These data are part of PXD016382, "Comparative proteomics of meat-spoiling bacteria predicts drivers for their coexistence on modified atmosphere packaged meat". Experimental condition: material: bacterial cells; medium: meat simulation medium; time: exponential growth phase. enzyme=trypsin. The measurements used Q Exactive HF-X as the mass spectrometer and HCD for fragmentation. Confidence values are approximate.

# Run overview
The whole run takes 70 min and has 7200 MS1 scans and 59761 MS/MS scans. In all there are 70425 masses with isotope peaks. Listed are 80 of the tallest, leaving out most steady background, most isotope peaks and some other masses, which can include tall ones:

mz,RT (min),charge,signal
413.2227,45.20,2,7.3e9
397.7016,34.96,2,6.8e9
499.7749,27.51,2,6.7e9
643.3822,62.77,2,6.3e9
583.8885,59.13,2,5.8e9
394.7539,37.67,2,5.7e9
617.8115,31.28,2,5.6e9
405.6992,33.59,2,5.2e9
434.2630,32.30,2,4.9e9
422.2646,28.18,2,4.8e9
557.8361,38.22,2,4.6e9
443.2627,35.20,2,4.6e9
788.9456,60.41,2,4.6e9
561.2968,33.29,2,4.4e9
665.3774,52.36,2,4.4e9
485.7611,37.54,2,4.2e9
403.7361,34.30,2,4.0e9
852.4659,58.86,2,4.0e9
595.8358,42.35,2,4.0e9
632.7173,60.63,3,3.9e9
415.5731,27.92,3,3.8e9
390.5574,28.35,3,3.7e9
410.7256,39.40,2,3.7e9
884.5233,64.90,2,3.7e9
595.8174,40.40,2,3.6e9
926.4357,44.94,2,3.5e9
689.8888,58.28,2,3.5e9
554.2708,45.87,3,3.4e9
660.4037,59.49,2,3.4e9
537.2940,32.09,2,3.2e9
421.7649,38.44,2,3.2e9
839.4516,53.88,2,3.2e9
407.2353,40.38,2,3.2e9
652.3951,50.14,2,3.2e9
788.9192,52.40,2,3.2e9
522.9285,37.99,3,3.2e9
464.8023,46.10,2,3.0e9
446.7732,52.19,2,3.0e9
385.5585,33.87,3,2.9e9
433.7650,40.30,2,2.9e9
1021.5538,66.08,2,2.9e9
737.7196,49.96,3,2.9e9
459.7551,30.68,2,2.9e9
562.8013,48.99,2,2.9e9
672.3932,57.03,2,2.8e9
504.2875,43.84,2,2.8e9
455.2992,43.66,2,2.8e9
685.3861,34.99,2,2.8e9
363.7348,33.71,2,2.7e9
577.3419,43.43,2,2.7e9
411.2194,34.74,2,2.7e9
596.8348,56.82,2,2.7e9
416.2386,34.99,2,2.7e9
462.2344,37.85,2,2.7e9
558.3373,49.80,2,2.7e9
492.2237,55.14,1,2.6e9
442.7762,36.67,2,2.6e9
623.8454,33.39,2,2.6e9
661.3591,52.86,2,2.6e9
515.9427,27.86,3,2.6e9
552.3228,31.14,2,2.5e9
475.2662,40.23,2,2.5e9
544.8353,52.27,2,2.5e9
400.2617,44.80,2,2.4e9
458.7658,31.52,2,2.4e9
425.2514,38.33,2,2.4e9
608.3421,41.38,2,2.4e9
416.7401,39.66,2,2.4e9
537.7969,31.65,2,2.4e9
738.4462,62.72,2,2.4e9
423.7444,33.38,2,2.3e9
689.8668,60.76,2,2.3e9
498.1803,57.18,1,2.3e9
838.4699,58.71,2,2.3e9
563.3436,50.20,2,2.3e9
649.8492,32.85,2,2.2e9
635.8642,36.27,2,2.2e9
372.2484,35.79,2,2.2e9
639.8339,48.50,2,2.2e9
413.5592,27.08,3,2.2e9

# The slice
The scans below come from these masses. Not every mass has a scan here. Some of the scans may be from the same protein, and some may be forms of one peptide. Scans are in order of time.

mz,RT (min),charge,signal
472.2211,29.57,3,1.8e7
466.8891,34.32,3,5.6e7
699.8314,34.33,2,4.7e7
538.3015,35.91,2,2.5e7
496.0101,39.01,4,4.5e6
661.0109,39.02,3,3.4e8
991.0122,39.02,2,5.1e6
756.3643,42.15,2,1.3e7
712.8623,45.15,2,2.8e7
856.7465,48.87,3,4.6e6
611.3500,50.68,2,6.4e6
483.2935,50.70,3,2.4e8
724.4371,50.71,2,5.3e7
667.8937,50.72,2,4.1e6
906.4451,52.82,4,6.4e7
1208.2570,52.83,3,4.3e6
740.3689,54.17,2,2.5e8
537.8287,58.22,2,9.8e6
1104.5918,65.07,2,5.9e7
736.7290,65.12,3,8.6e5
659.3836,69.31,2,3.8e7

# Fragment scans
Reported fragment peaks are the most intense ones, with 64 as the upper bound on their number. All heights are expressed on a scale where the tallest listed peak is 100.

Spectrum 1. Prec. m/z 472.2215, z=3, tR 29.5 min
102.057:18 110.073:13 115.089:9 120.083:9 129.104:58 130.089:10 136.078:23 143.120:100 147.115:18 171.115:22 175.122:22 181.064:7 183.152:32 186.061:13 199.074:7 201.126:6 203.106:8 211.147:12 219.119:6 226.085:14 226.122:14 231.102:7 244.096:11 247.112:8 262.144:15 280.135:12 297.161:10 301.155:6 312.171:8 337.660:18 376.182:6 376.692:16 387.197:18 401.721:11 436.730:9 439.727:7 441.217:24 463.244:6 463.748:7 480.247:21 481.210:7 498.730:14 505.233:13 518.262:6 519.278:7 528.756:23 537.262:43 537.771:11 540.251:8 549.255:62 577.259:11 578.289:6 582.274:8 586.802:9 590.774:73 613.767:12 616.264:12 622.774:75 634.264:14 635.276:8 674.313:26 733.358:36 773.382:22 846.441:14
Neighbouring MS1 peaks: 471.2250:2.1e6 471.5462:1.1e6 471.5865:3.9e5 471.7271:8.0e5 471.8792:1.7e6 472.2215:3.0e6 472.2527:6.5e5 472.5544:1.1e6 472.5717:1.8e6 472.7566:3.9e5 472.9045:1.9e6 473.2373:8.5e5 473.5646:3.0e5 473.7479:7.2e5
Interpreted peaks:
- y1, 175.122
- y4²⁺, 312.171
- y5²⁺, 376.692
- y6²⁺, 441.217
- y7²⁺, 498.730
- y8²⁺, 549.255
- y9²⁺, 622.774
- b2, 171.115
- y8-H2O²⁺, 540.251
- y9-CH4SO²⁺, 590.774
- y9-H2O²⁺, 613.767
- a2, 143.120
- immonium E, 102.057
- immonium Y, 136.078
Possible peptides:
  GLM[Oxidation]TDEERYER [secure, 99%]
Protein: DNA-directed RNA polymerase subunit beta' (rpoC, P77839)

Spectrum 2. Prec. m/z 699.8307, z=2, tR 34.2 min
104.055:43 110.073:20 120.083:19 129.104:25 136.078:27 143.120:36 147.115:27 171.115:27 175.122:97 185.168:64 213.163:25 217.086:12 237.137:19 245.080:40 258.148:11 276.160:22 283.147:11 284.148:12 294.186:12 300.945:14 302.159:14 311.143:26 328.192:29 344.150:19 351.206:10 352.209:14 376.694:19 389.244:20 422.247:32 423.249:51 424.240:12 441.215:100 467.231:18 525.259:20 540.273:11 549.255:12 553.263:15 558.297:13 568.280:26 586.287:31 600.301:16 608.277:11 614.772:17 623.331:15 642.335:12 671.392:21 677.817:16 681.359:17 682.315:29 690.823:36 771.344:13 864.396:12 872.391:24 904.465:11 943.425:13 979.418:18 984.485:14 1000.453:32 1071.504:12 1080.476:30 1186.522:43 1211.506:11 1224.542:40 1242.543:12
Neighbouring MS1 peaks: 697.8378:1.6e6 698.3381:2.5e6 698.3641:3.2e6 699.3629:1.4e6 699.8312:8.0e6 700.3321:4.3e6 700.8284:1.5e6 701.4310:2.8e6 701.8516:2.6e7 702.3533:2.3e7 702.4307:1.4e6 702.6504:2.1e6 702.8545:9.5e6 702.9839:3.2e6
Against scan 1, the neutral mass is about 16.00 Da lighter. The peaks in common include scan 1's b2, y1, y5²⁺, y6²⁺ and y8²⁺. Moved by the same mass, divided by the ion's charge: that scan's y9²⁺ to 614.772.
Interpreted peaks:
- y1, 175.122
- y3, 467.231
- y4, 623.331
- y5²⁺, 376.694
- y6²⁺, 441.215
- y8²⁺, 549.255
- y9²⁺, 614.772
- b2, 171.115
- b3, 302.159
- b10, 1224.542
- y6-NH3, 864.396
- y7-NH3, 979.418
- y8-NH3, 1080.476
- y9-NH3, 1211.506
- b3-H2O, 284.148
- a2, 143.120
- precursor-H2O²⁺, 690.823
- immonium M, 104.055
- immonium Y, 136.078
Possible peptides:
  GLMTDEERYER [secure, 99%]
Protein: DNA-directed RNA polymerase subunit beta' (rpoC, P77839)

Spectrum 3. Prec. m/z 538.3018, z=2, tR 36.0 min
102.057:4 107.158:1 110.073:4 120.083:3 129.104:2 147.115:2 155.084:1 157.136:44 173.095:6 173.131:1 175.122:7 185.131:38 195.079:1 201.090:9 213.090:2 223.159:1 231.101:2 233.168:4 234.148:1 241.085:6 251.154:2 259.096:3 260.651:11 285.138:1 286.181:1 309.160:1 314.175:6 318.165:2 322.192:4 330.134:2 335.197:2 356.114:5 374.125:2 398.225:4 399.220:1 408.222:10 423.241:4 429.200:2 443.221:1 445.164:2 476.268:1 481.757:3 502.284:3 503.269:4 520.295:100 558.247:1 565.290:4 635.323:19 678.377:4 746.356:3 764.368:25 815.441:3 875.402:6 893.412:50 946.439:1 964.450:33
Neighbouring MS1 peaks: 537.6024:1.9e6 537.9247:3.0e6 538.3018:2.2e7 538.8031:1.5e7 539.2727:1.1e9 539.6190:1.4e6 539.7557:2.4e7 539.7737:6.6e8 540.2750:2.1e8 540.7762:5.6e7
Interpreted peaks:
- y1, 147.115
- y2, 234.148
- y3, 335.197
- y5, 565.290
- y6, 678.377
- y7, 815.441
- y7²⁺, 408.222
- y8²⁺, 481.757
- b3, 398.225
- y1-H2O, 129.104
- y7-H2O²⁺, 399.220
- a2, 233.168
- immonium E, 102.057
- immonium H, 110.073
- immonium F, 120.083
Possible peptides:
  LFHITETSK [probable, 90%]
Protein: DNA-directed RNA polymerase subunit beta' (rpoC, P77839)
Probably mixed in: LAEEDPTFR (2+), giving y1 175.122, b2 185.131, b3 314.175, y2 322.192, y3 423.241, b4 443.221, y4 520.295, b5 558.247, y5 635.323, y6 764.368, y7 893.412, y8 964.450

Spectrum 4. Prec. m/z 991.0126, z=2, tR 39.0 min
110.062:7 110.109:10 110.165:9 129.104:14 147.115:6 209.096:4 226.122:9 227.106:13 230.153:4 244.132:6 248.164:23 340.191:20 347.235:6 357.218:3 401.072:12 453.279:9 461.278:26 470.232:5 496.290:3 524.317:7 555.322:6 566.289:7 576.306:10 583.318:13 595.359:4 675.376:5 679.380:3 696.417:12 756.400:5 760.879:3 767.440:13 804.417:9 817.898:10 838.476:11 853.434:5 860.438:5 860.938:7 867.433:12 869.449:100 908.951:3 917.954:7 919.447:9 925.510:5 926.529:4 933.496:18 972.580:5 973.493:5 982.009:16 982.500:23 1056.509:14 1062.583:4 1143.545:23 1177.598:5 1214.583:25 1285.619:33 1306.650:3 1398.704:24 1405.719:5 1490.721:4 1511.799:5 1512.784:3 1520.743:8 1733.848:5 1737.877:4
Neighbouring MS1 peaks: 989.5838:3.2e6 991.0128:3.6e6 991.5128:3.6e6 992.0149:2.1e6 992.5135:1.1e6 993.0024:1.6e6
Interpreted peaks:
- y1, 147.115
- y2, 248.164
- y3, 347.235
- y4, 461.278
- y5, 576.306
- y6, 675.376
- y7, 804.417
- y8, 919.447
- y9, 1056.509
- y10, 1143.545
- y11, 1214.583
- y12, 1285.619
- y13, 1398.704
- y14, 1511.799
- y14²⁺, 756.400
- y16, 1737.877
- y16²⁺, 869.449
- y17²⁺, 933.496
- b2, 244.132
- b4, 470.232
- b5, 583.318
- b7, 767.440
- b8, 838.476
- b9, 925.510
- b10, 1062.583
- b11, 1177.598
- b12, 1306.650
- b13, 1405.719
- b14, 1520.743
- b14²⁺, 760.879
- b15²⁺, 817.898
- b16, 1733.848
- b16²⁺, 867.433
- b17²⁺, 917.954
- y1-H2O, 129.104
- y2-H2O, 230.153
- y16-H2O²⁺, 860.438
- y16-NH3²⁺, 860.938
- b2-H2O, 226.122
- b2-NH3, 227.106
- b5-NH3, 566.289
- b6-NH3, 679.380
- b17-H2O²⁺, 908.951
- a5, 555.322
- precursor-H2O²⁺, 982.009
- precursor-NH3²⁺, 982.500
- internal PEI, 340.191
- internal PEIL, 453.279
- internal PEILA, 524.317
Possible peptides:
  DKPEILAASHDEVDNVTK [secure, 99%]
Protein: DNA-directed RNA polymerase subunit beta' (rpoC, P77839)

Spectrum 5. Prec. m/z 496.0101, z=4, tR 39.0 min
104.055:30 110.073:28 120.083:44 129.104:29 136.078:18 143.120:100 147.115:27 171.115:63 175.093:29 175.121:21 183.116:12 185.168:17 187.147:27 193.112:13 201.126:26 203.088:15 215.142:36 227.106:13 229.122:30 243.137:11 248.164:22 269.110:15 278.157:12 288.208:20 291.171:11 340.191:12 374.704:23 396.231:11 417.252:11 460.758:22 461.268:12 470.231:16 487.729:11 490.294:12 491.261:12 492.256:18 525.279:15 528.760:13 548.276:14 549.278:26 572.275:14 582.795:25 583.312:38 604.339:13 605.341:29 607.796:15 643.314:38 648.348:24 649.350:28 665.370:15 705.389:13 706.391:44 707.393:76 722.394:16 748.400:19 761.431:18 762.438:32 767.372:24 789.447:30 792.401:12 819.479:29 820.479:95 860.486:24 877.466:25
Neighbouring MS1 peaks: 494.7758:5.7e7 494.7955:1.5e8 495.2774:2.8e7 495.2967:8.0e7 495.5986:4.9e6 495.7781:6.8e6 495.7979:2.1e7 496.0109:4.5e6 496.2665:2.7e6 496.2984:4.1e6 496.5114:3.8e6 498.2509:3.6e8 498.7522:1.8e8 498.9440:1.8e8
The same neutral mass as scan 4, at another charge and at about the same time. Shared peaks include scan 4's b4, b5, y1 and y2.
Interpreted peaks:
- y1, 147.115
- y2, 248.164
- y9²⁺, 528.760
- y10²⁺, 572.275
- y11²⁺, 607.796
- y12²⁺, 643.314
- b4, 470.231
- b5, 583.312
- y1-H2O, 129.104
- b2-NH3, 227.106
- b6-NH3²⁺, 340.191
- immonium H, 110.073
Possible peptides:
  DKPEILAASHDEVDNVTK [secure, 99%]
Protein: DNA-directed RNA polymerase subunit beta' (rpoC, P77839)

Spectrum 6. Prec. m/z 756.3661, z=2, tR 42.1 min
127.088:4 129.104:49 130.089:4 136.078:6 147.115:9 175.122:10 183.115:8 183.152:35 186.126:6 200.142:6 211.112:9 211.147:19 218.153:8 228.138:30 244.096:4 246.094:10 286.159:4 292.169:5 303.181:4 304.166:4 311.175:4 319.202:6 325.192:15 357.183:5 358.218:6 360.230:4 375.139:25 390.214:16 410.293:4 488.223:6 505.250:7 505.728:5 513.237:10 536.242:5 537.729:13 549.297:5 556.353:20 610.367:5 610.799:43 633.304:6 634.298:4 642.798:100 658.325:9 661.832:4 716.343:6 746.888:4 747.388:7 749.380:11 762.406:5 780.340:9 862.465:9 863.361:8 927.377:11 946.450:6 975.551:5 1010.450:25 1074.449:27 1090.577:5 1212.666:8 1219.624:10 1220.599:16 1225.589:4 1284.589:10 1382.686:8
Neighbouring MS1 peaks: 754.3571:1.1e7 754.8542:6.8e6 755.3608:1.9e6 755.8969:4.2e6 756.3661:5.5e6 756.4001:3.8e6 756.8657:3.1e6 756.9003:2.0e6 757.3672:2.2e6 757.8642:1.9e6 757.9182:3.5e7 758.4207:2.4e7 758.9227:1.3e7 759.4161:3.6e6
Interpreted peaks:
- y1, 175.122
- y3, 303.181
- y4, 390.214
- y6, 633.304
- y7, 780.340
- y8, 927.377
- y9, 1074.449
- y9²⁺, 537.729
- y11, 1284.589
- y11²⁺, 642.798
- b2, 228.138
- b3, 325.192
- y7-CH4SO, 716.343
- y9-CH4SO, 1010.450
- y9-CH4SO²⁺, 505.728
- y11-CH4SO²⁺, 610.799
- b2-NH3, 211.112
- a2, 200.142
- internal PIF, 358.218
Possible peptides:
  LNPIFM[Oxidation]M[Oxidation]QDSGAR [secure, 99%]
Protein: DNA-directed RNA polymerase subunit beta' (rpoC, P77839)
Probably mixed in: KYEDLLAETETAK (2+), giving y1 147.115, y2 218.153, b2 292.169, y3 319.202, b4 536.242, y5 549.297, y7 749.380, y8 862.465, y9 975.551, y10 1090.577, y11 1219.624, y12 1382.686

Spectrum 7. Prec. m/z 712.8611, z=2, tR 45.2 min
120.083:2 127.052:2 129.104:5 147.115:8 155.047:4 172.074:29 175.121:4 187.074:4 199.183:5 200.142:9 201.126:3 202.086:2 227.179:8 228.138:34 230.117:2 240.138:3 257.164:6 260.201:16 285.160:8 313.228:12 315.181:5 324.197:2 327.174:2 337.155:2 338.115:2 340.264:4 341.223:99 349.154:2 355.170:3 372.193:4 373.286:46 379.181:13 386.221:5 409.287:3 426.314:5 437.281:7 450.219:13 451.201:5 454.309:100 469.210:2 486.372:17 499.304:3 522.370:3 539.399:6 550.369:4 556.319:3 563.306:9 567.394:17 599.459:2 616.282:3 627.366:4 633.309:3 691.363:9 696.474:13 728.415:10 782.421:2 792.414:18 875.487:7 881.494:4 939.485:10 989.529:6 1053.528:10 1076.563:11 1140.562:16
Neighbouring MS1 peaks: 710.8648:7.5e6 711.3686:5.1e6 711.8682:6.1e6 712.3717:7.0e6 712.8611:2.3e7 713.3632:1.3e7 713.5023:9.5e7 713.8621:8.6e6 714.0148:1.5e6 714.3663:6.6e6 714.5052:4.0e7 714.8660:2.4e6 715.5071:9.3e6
Interpreted peaks:
- y1, 175.121
- y3, 379.181
- y4, 450.219
- y5, 563.306
- y6, 691.363
- y7, 792.414
- y8, 939.485
- y9, 1053.528
- y10, 1140.562
- b2, 172.074
- b3, 285.160
- b4, 372.193
- b6, 633.309
- y3-CH4SO, 315.181
- y4-CH4SO, 386.221
- y5-CH4SO, 499.304
- y6-CH4SO, 627.366
- y7-CH4SO, 728.415
- y8-CH4SO, 875.487
- y9-CH4SO, 989.529
- y10-CH4SO, 1076.563
- b2-NH3, 155.047
- b4-NH3, 355.170
- b5-NH3, 469.210
- b6-NH3, 616.282
- a3, 257.164
- internal SNF, 349.154
- immonium F, 120.083
Possible peptides:
  GNISNFTQLAGM[Oxidation]R [secure, 99%]
Protein: DNA-directed RNA polymerase subunit beta' (rpoC, P77839)

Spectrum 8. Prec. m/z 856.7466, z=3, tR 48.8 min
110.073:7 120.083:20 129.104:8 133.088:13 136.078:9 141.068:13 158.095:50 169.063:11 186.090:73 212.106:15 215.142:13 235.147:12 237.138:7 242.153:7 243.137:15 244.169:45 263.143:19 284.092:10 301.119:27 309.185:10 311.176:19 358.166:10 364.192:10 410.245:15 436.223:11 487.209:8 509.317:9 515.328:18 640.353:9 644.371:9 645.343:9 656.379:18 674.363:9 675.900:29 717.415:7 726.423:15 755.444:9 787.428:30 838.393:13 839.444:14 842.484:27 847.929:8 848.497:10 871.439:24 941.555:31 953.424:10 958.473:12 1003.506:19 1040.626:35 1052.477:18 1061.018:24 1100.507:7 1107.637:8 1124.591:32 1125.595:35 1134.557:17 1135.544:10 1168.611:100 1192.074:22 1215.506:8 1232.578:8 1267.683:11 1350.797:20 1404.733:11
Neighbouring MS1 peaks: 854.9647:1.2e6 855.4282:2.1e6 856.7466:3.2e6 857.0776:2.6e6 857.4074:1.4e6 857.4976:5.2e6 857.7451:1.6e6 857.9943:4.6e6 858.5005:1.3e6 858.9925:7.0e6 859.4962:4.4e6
Interpreted peaks:
- y6, 645.343
- y8, 871.439
- y8²⁺, 436.223
- y9, 958.473
- y11, 1168.611
- y12, 1267.683
- y13, 1404.733
- y19²⁺, 1003.506
- y20²⁺, 1061.018
- y21²⁺, 1134.557
- y22²⁺, 1192.074
- b2, 186.090
- b3, 301.119
- b2-NH3, 169.063
- b3-NH3, 284.092
- a2, 158.095
- internal VH, 237.138
- immonium H, 110.073
- immonium F, 120.083
Possible peptides:
  NADFDGDQMAVHVPLSPEAQAEAR [probable, 90%]
Protein: DNA-directed RNA polymerase subunit beta' (rpoC, P77839)

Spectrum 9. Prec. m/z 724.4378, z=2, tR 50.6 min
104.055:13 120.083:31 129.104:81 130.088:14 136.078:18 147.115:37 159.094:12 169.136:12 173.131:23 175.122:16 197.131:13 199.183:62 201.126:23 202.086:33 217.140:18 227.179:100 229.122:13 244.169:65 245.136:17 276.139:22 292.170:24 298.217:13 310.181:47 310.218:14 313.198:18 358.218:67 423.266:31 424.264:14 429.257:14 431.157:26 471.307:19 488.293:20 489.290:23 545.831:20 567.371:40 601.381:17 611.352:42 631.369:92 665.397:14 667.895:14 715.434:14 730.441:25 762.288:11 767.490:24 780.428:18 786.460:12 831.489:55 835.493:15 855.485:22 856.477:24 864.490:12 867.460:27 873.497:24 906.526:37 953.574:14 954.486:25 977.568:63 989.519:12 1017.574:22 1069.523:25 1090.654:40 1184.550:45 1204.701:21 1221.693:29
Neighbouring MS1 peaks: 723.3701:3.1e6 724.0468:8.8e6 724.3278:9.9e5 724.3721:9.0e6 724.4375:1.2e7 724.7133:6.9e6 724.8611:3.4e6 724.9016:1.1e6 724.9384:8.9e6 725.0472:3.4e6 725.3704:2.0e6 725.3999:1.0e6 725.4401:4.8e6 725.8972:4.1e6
Interpreted peaks:
- y1, 147.115
- y2, 244.169
- y7, 835.493
- y8, 906.526
- y11, 1221.693
- y11²⁺, 611.352
- y12²⁺, 667.895
- b2, 227.179
- b3, 358.218
- b4, 471.307
- b8, 864.490
- b9, 977.568
- b9²⁺, 489.290
- b10, 1090.654
- b10²⁺, 545.831
- b11, 1204.701
- y1-H2O, 129.104
- y1-NH3, 130.088
- a2, 199.183
- precursor-H2O²⁺, 715.434
- internal LMLA, 429.257
- immonium M, 104.055
Possible peptides:
  ILMLAANHILNPK [secure, 99%]
Protein: DNA-directed RNA polymerase subunit beta' (rpoC, P77839)
Probably mixed in: KYPVLNASIDDSSDEIIYK (3+), giving b2 292.170, y2 310.181, y3 423.266, b4 488.293, b5 601.381, y5 665.397, y6 780.428, b7 786.460, y7 867.460, b8 873.497, y8 954.486, y9 1069.523, y10 1184.550

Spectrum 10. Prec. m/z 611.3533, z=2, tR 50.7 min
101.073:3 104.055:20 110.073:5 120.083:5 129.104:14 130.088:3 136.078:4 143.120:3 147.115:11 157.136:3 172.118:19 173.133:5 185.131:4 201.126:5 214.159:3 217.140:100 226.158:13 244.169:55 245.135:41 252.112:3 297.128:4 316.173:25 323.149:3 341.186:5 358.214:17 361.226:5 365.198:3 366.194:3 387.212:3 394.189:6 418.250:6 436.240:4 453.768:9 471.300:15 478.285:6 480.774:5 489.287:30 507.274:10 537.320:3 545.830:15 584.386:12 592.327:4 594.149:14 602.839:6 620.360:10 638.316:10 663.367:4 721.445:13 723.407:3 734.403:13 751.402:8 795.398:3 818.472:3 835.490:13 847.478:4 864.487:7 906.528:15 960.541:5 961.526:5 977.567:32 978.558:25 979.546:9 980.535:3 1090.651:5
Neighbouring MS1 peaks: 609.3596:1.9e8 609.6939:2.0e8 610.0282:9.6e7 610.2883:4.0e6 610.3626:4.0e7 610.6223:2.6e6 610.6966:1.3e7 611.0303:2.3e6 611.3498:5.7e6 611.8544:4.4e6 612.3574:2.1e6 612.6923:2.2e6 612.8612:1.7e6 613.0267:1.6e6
Compared with scan 9, this peptide measures about 226.17 Da lighter. The two peak together, so the shorter may have broken off the longer in the ion source. The peaks in common include that scan's y1, y2, y7 and y8. Moved by the same mass: that scan's b4 to 245.135 (b2 here), b8 to 638.316 (b6 here), b9 to 751.402 (b7 here), b10 to 864.487 (b8 here).
Interpreted peaks:
- y1, 147.115
- y2, 244.169
- y3, 358.214
- y4, 471.300
- y5, 584.386
- y6, 721.445
- y6²⁺, 361.226
- y7, 835.490
- y7²⁺, 418.250
- y8, 906.528
- y8²⁺, 453.768
- y9, 977.567
- y9²⁺, 489.287
- y10, 1090.651
- y10²⁺, 545.830
- b2, 245.135
- b3, 316.173
- b4, 387.212
- b6, 638.316
- b7, 751.402
- b8, 864.487
- y1-H2O, 129.104
- y1-NH3, 130.088
- y2-H2O, 226.158
- y3-NH3, 341.186
- y9-NH3, 960.541
- y9-NH3²⁺, 480.774
- y10-NH3²⁺, 537.320
- a2, 217.140
- a7, 723.407
- precursor-NH3²⁺, 602.839
- internal LA-CO, 157.136
- internal LA, 185.131
- internal NH, 252.112
- internal ANH, 323.149
- internal NHI, 365.198
- internal AANH, 394.189
- internal ANHI, 436.240
- internal NHIL, 478.285
- immonium M, 104.055
- immonium H, 110.073
Possible peptides:
  MLAANHILNPK [secure, 99%]
Protein: DNA-directed RNA polymerase subunit beta' (rpoC, P77839)

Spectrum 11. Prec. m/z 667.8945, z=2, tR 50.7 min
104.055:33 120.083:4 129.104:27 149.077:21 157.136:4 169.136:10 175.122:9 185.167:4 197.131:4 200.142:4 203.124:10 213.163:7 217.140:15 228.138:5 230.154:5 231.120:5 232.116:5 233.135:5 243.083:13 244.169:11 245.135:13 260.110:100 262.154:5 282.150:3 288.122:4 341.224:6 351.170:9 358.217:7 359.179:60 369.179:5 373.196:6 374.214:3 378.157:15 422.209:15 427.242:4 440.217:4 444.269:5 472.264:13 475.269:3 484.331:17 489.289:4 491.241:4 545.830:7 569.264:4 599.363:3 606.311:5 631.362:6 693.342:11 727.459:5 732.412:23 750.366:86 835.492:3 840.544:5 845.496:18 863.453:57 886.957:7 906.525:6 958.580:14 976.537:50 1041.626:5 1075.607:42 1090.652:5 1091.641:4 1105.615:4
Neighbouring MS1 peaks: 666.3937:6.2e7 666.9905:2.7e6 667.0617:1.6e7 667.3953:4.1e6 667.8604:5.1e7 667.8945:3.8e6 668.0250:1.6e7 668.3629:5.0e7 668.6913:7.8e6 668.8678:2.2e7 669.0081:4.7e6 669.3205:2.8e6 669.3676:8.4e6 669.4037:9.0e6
Interpreted peaks:
- y2, 244.169
- y7, 835.492
- y8, 906.525
- y10, 1090.652
- y10²⁺, 545.830
- b2, 245.135
- b3, 358.217
- b9²⁺, 489.289
- y1-H2O, 129.104
- a2, 217.140
- immonium M, 104.055
Possible peptides:
  LMLAANHILNPK [uncertain, 50%]
  something else [uncertain, 50%]
Protein: DNA-directed RNA polymerase subunit beta' (rpoC, P77839), if the peptide is right

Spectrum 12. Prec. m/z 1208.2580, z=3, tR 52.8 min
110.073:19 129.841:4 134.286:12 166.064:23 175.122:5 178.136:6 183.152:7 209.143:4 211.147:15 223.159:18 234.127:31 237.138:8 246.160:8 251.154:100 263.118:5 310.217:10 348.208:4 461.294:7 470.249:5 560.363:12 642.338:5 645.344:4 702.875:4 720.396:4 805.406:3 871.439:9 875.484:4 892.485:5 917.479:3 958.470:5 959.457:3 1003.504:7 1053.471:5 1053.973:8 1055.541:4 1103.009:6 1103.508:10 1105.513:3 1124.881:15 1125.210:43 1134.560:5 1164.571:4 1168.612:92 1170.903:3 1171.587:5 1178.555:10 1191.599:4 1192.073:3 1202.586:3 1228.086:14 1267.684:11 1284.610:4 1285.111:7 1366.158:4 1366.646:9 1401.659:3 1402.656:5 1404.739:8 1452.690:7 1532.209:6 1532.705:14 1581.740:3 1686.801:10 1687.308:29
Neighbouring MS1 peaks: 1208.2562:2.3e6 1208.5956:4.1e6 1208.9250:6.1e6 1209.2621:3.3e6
Compared with scan 8, the neutral mass is about 1054.53 Da heavier. Recurring here: that scan's y8, y9, y11, y12, y13, y19²⁺, y21²⁺ and y22²⁺.
Interpreted peaks:
- y1, 175.122
- y2, 246.160
- y6, 645.344
- y8, 871.439
- y9, 958.470
- y11, 1168.612
- y12, 1267.684
- y13, 1404.739
- y13²⁺, 702.875
- y17²⁺, 917.479
- y19²⁺, 1003.504
- y21²⁺, 1134.560
- y22²⁺, 1192.073
- y24²⁺, 1284.610
- y26²⁺, 1401.659
- y28²⁺, 1532.209
- y29²⁺, 1581.740
- y31²⁺, 1686.801
- y31³⁺, 1124.881
- b2, 251.154
- b3, 348.208
- b4, 461.294
- b5, 560.363
- b6, 720.396
- b8, 892.485
- b9, 1055.541
- b21²⁺, 1178.555
- b22²⁺, 1228.086
- a2, 223.159
- precursor-NH3³⁺, 1202.586
- internal PL-CO, 183.152
- internal VH-CO, 209.143
- internal PL, 211.147
- internal VH, 237.138
- internal PLV, 310.217
- internal PLVC[Carbamidomethyl], 470.249
- internal PLVC[Carbamidomethyl]TA, 642.338
- immonium H, 110.073
- y31³⁺ M+1, 1125.210
- y24²⁺ M+1, 1285.111
- y28²⁺ M+1, 1532.705
- y31²⁺ M+1, 1687.308
Possible peptides:
  LHPLVC[Carbamidomethyl]TAYNADFDGDQMAVHVPLSPEAQAEAR [secure, 99%]
Protein: DNA-directed RNA polymerase subunit beta' (rpoC, P77839)

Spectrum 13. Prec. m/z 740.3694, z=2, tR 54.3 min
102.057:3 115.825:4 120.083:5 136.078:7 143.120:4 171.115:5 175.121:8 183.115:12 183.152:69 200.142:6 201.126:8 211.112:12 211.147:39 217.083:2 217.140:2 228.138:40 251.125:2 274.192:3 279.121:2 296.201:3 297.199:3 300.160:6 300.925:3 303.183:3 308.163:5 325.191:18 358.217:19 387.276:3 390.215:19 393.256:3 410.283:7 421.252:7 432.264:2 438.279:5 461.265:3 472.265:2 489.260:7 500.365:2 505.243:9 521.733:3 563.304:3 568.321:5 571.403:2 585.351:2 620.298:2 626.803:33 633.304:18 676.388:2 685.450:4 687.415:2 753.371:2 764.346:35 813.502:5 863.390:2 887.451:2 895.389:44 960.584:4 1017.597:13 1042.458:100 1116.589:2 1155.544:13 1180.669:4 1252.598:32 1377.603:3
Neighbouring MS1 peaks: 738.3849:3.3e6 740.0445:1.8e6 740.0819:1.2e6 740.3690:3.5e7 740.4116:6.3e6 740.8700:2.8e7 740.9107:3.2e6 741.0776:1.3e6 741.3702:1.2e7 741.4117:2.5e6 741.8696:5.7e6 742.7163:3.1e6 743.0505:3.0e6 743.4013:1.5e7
Compared with scan 6, this peptide measures about 31.99 Da lighter. Shared peaks include that scan's b2, b3, y1, y3, y4 and y6. Shifted by that mass, divided by the ion's charge: that scan's y8 to 895.389, y9 to 1042.458, y9²⁺ to 521.733, y11 to 1252.598, y11²⁺ to 626.803.
Interpreted peaks:
- y1, 175.121
- y3, 303.183
- y4, 390.215
- y5, 505.243
- y6, 633.304
- y7, 764.346
- y8, 895.389
- y9, 1042.458
- y9²⁺, 521.733
- y10, 1155.544
- y11, 1252.598
- y11²⁺, 626.803
- b2, 228.138
- b3, 325.191
- b4, 438.279
- b5, 585.351
- b2-NH3, 211.112
- b3-NH3, 308.163
- b4-NH3, 421.252
- b5-NH3, 568.321
- a2, 200.142
- a3, 297.199
- a4, 410.283
- internal PI-CO, 183.152
- internal PI, 211.147
- internal FM-CO, 251.125
- internal FM, 279.121
- internal PIF, 358.217
- internal NPIF, 472.265
- internal PIFM, 489.260
- internal PIFMM, 620.298
- immonium F, 120.083
Possible peptides:
  LNPIFMMQDSGAR [secure, 99%]
Protein: DNA-directed RNA polymerase subunit beta' (rpoC, P77839)
Probably mixed in: LGEYGFQNALIVR (2+), giving b2 171.115, y2 274.192, b3 300.160, y3 387.276, y4 500.365, y5 571.403, y6 685.450, y7 813.502, y9 1017.597, y10 1180.669

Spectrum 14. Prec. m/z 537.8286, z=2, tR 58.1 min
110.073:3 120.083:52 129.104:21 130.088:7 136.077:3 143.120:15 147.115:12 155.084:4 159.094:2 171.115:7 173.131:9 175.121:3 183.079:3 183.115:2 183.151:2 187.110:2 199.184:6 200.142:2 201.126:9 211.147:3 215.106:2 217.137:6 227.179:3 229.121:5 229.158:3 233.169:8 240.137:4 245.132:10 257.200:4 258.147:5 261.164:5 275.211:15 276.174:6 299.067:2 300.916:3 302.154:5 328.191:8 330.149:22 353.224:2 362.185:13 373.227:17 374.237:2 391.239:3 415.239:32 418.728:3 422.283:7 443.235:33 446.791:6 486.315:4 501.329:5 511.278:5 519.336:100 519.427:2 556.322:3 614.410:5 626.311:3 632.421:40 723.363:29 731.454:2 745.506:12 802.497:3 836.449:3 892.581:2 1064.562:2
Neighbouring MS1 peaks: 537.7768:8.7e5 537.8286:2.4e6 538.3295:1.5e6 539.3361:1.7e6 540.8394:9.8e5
Interpreted peaks:
- y1, 147.115
- y2, 275.211
- y3, 422.283
- y4, 519.336
- y5, 632.421
- y6, 745.506
- y7, 892.581
- y7²⁺, 446.791
- b2, 183.079
- b3, 330.149
- b4, 443.235
- b5, 556.322
- y1-H2O, 129.104
- y1-NH3, 130.088
- y2-H2O, 257.200
- a2, 155.084
- a3, 302.154
- a4, 415.239
- internal LP-CO, 183.151
- internal LL-CO, 199.184
- internal LP, 211.147
- internal PF-CO, 217.137
- internal LL, 227.179
- internal FL-CO, 233.169
- internal PF, 245.132
- internal FL, 261.164
- internal FK, 276.174
- internal PFK, 373.227
- internal LPFK, 486.315
- immonium F, 120.083
Possible peptides:
  [Gln->pyro-Glu]-QAFLLPFKK [secure, 99%]
Protein: DNA-directed RNA polymerase subunit beta' (rpoC, P77839)

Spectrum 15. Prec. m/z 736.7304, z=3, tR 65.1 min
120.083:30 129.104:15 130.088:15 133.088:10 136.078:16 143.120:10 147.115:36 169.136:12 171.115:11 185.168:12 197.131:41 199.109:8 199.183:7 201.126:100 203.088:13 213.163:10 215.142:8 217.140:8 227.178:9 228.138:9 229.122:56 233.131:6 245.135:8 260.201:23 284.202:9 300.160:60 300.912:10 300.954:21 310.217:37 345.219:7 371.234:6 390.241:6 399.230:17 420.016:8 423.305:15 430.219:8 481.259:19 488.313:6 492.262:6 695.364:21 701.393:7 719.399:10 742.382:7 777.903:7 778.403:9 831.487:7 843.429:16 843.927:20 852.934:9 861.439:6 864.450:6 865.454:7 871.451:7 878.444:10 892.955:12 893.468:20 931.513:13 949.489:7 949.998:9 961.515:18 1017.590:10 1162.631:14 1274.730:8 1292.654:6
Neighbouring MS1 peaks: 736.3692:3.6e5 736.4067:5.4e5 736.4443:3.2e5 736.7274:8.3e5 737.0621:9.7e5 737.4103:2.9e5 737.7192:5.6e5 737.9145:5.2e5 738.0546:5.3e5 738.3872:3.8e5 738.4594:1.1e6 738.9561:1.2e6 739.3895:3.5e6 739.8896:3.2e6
Interpreted peaks:
- y1, 147.115
- y3, 345.219
- y6, 701.393
- y7, 864.450
- y8, 961.515
- y8²⁺, 481.259
- y11, 1292.654
- y12²⁺, 695.364
- b2, 245.135
- y1-H2O, 129.104
- y1-NH3, 130.088
- y4-NH3²⁺, 229.122
- a2, 217.140
- immonium F, 120.083
- immonium Y, 136.078
- y7 M+1, 865.454
Possible peptides:
  MIFNSILPPSFPYLNEPTK [probable, 90%]
Protein: DNA-directed RNA polymerase subunit beta' (rpoC, P77839)

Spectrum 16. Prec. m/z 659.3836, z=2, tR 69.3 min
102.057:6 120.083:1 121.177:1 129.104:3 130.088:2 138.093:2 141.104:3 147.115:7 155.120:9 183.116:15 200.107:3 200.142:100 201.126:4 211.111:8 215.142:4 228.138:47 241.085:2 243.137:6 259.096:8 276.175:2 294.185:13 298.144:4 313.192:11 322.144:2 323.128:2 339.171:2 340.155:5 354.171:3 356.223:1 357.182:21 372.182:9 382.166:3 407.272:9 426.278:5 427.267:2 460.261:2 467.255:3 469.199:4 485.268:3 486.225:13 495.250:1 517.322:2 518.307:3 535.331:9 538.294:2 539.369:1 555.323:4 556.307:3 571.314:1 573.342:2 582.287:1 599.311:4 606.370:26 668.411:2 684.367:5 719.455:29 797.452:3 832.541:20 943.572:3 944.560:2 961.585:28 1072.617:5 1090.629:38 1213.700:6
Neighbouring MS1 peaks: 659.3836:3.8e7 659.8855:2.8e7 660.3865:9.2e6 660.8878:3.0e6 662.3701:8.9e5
Interpreted peaks:
- y1, 147.115
- y2, 294.185
- y3, 407.272
- y4, 535.331
- y5, 606.370
- y6, 719.455
- y7, 832.541
- y8, 961.585
- y9, 1090.629
- b2, 228.138
- b3, 357.182
- b4, 486.225
- b5, 599.311
- y1-H2O, 129.104
- y1-NH3, 130.088
- y2-H2O, 276.175
- y4-H2O, 517.322
- y4-NH3, 518.307
- y8-H2O, 943.572
- y8-NH3, 944.560
- y9-H2O, 1072.617
- b2-NH3, 211.111
- b3-H2O, 339.171
- b3-NH3, 340.155
- b4-NH3, 469.199
- b5-NH3, 582.287
- a2, 200.142
- a5, 571.314
- internal AQ, 200.107
- internal LE-CO, 215.142
- internal EE-H2O, 241.085
- internal LE, 243.137
- internal EE, 259.096
- internal IAQ, 313.192
- internal LEE-H2O, 354.171
- internal EII, 356.223
- internal LEE, 372.182
- internal IIAQ, 426.278
- internal AQIF, 460.261
- internal LEEI, 485.268
- immonium E, 102.057
- immonium F, 120.083
Possible peptides:
  NLEEIIAQIFK [secure, 99%]
Protein: DNA-directed RNA polymerase subunit beta' (rpoC, P77839)

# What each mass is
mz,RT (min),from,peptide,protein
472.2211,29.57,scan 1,GLM[Oxidation]TDEERYER,rpoC
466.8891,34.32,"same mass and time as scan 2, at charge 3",GLMTDEERYER,rpoC
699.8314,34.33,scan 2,GLMTDEERYER,rpoC
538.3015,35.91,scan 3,LFHITETSK,rpoC
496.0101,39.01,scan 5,DKPEILAASHDEVDNVTK,rpoC
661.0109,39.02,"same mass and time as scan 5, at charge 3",DKPEILAASHDEVDNVTK,rpoC
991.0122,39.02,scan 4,DKPEILAASHDEVDNVTK,rpoC
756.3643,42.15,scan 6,LNPIFM[Oxidation]M[Oxidation]QDSGAR,rpoC
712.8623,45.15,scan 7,GNISNFTQLAGM[Oxidation]R,rpoC
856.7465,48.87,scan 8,NADFDGDQMAVHVPLSPEAQAEAR,rpoC
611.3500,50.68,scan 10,MLAANHILNPK,rpoC
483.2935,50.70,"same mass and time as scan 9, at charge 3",ILMLAANHILNPK,rpoC
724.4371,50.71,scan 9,ILMLAANHILNPK,rpoC
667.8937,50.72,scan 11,LMLAANHILNPK (only a guess),"rpoC, if the peptide is right"
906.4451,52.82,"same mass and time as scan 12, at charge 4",LHPLVC[Carbamidomethyl]TAYNADFDGDQMAVHVPLSPEAQAEAR,rpoC
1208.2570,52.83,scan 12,LHPLVC[Carbamidomethyl]TAYNADFDGDQMAVHVPLSPEAQAEAR,rpoC
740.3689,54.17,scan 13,LNPIFMMQDSGAR,rpoC
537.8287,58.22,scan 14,[Gln->pyro-Glu]-QAFLLPFKK,rpoC
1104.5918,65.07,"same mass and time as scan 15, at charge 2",MIFNSILPPSFPYLNEPTK,rpoC
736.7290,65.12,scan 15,MIFNSILPPSFPYLNEPTK,rpoC
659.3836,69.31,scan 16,NLEEIIAQIFK,rpoC

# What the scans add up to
- Scans 1, 2, 3, 4, 5, 6, 7, 8, 9, 10, 12, 13, 14, 15 and 16: 12 peptides of DNA-directed RNA polymerase subunit beta' (rpoC, P77839). These scans cover residues 438-483, 565-583, 609-617, 619-638, 668-685, 690-700 and 723-748 of its 1053 residues. Scan 11 may belong here too.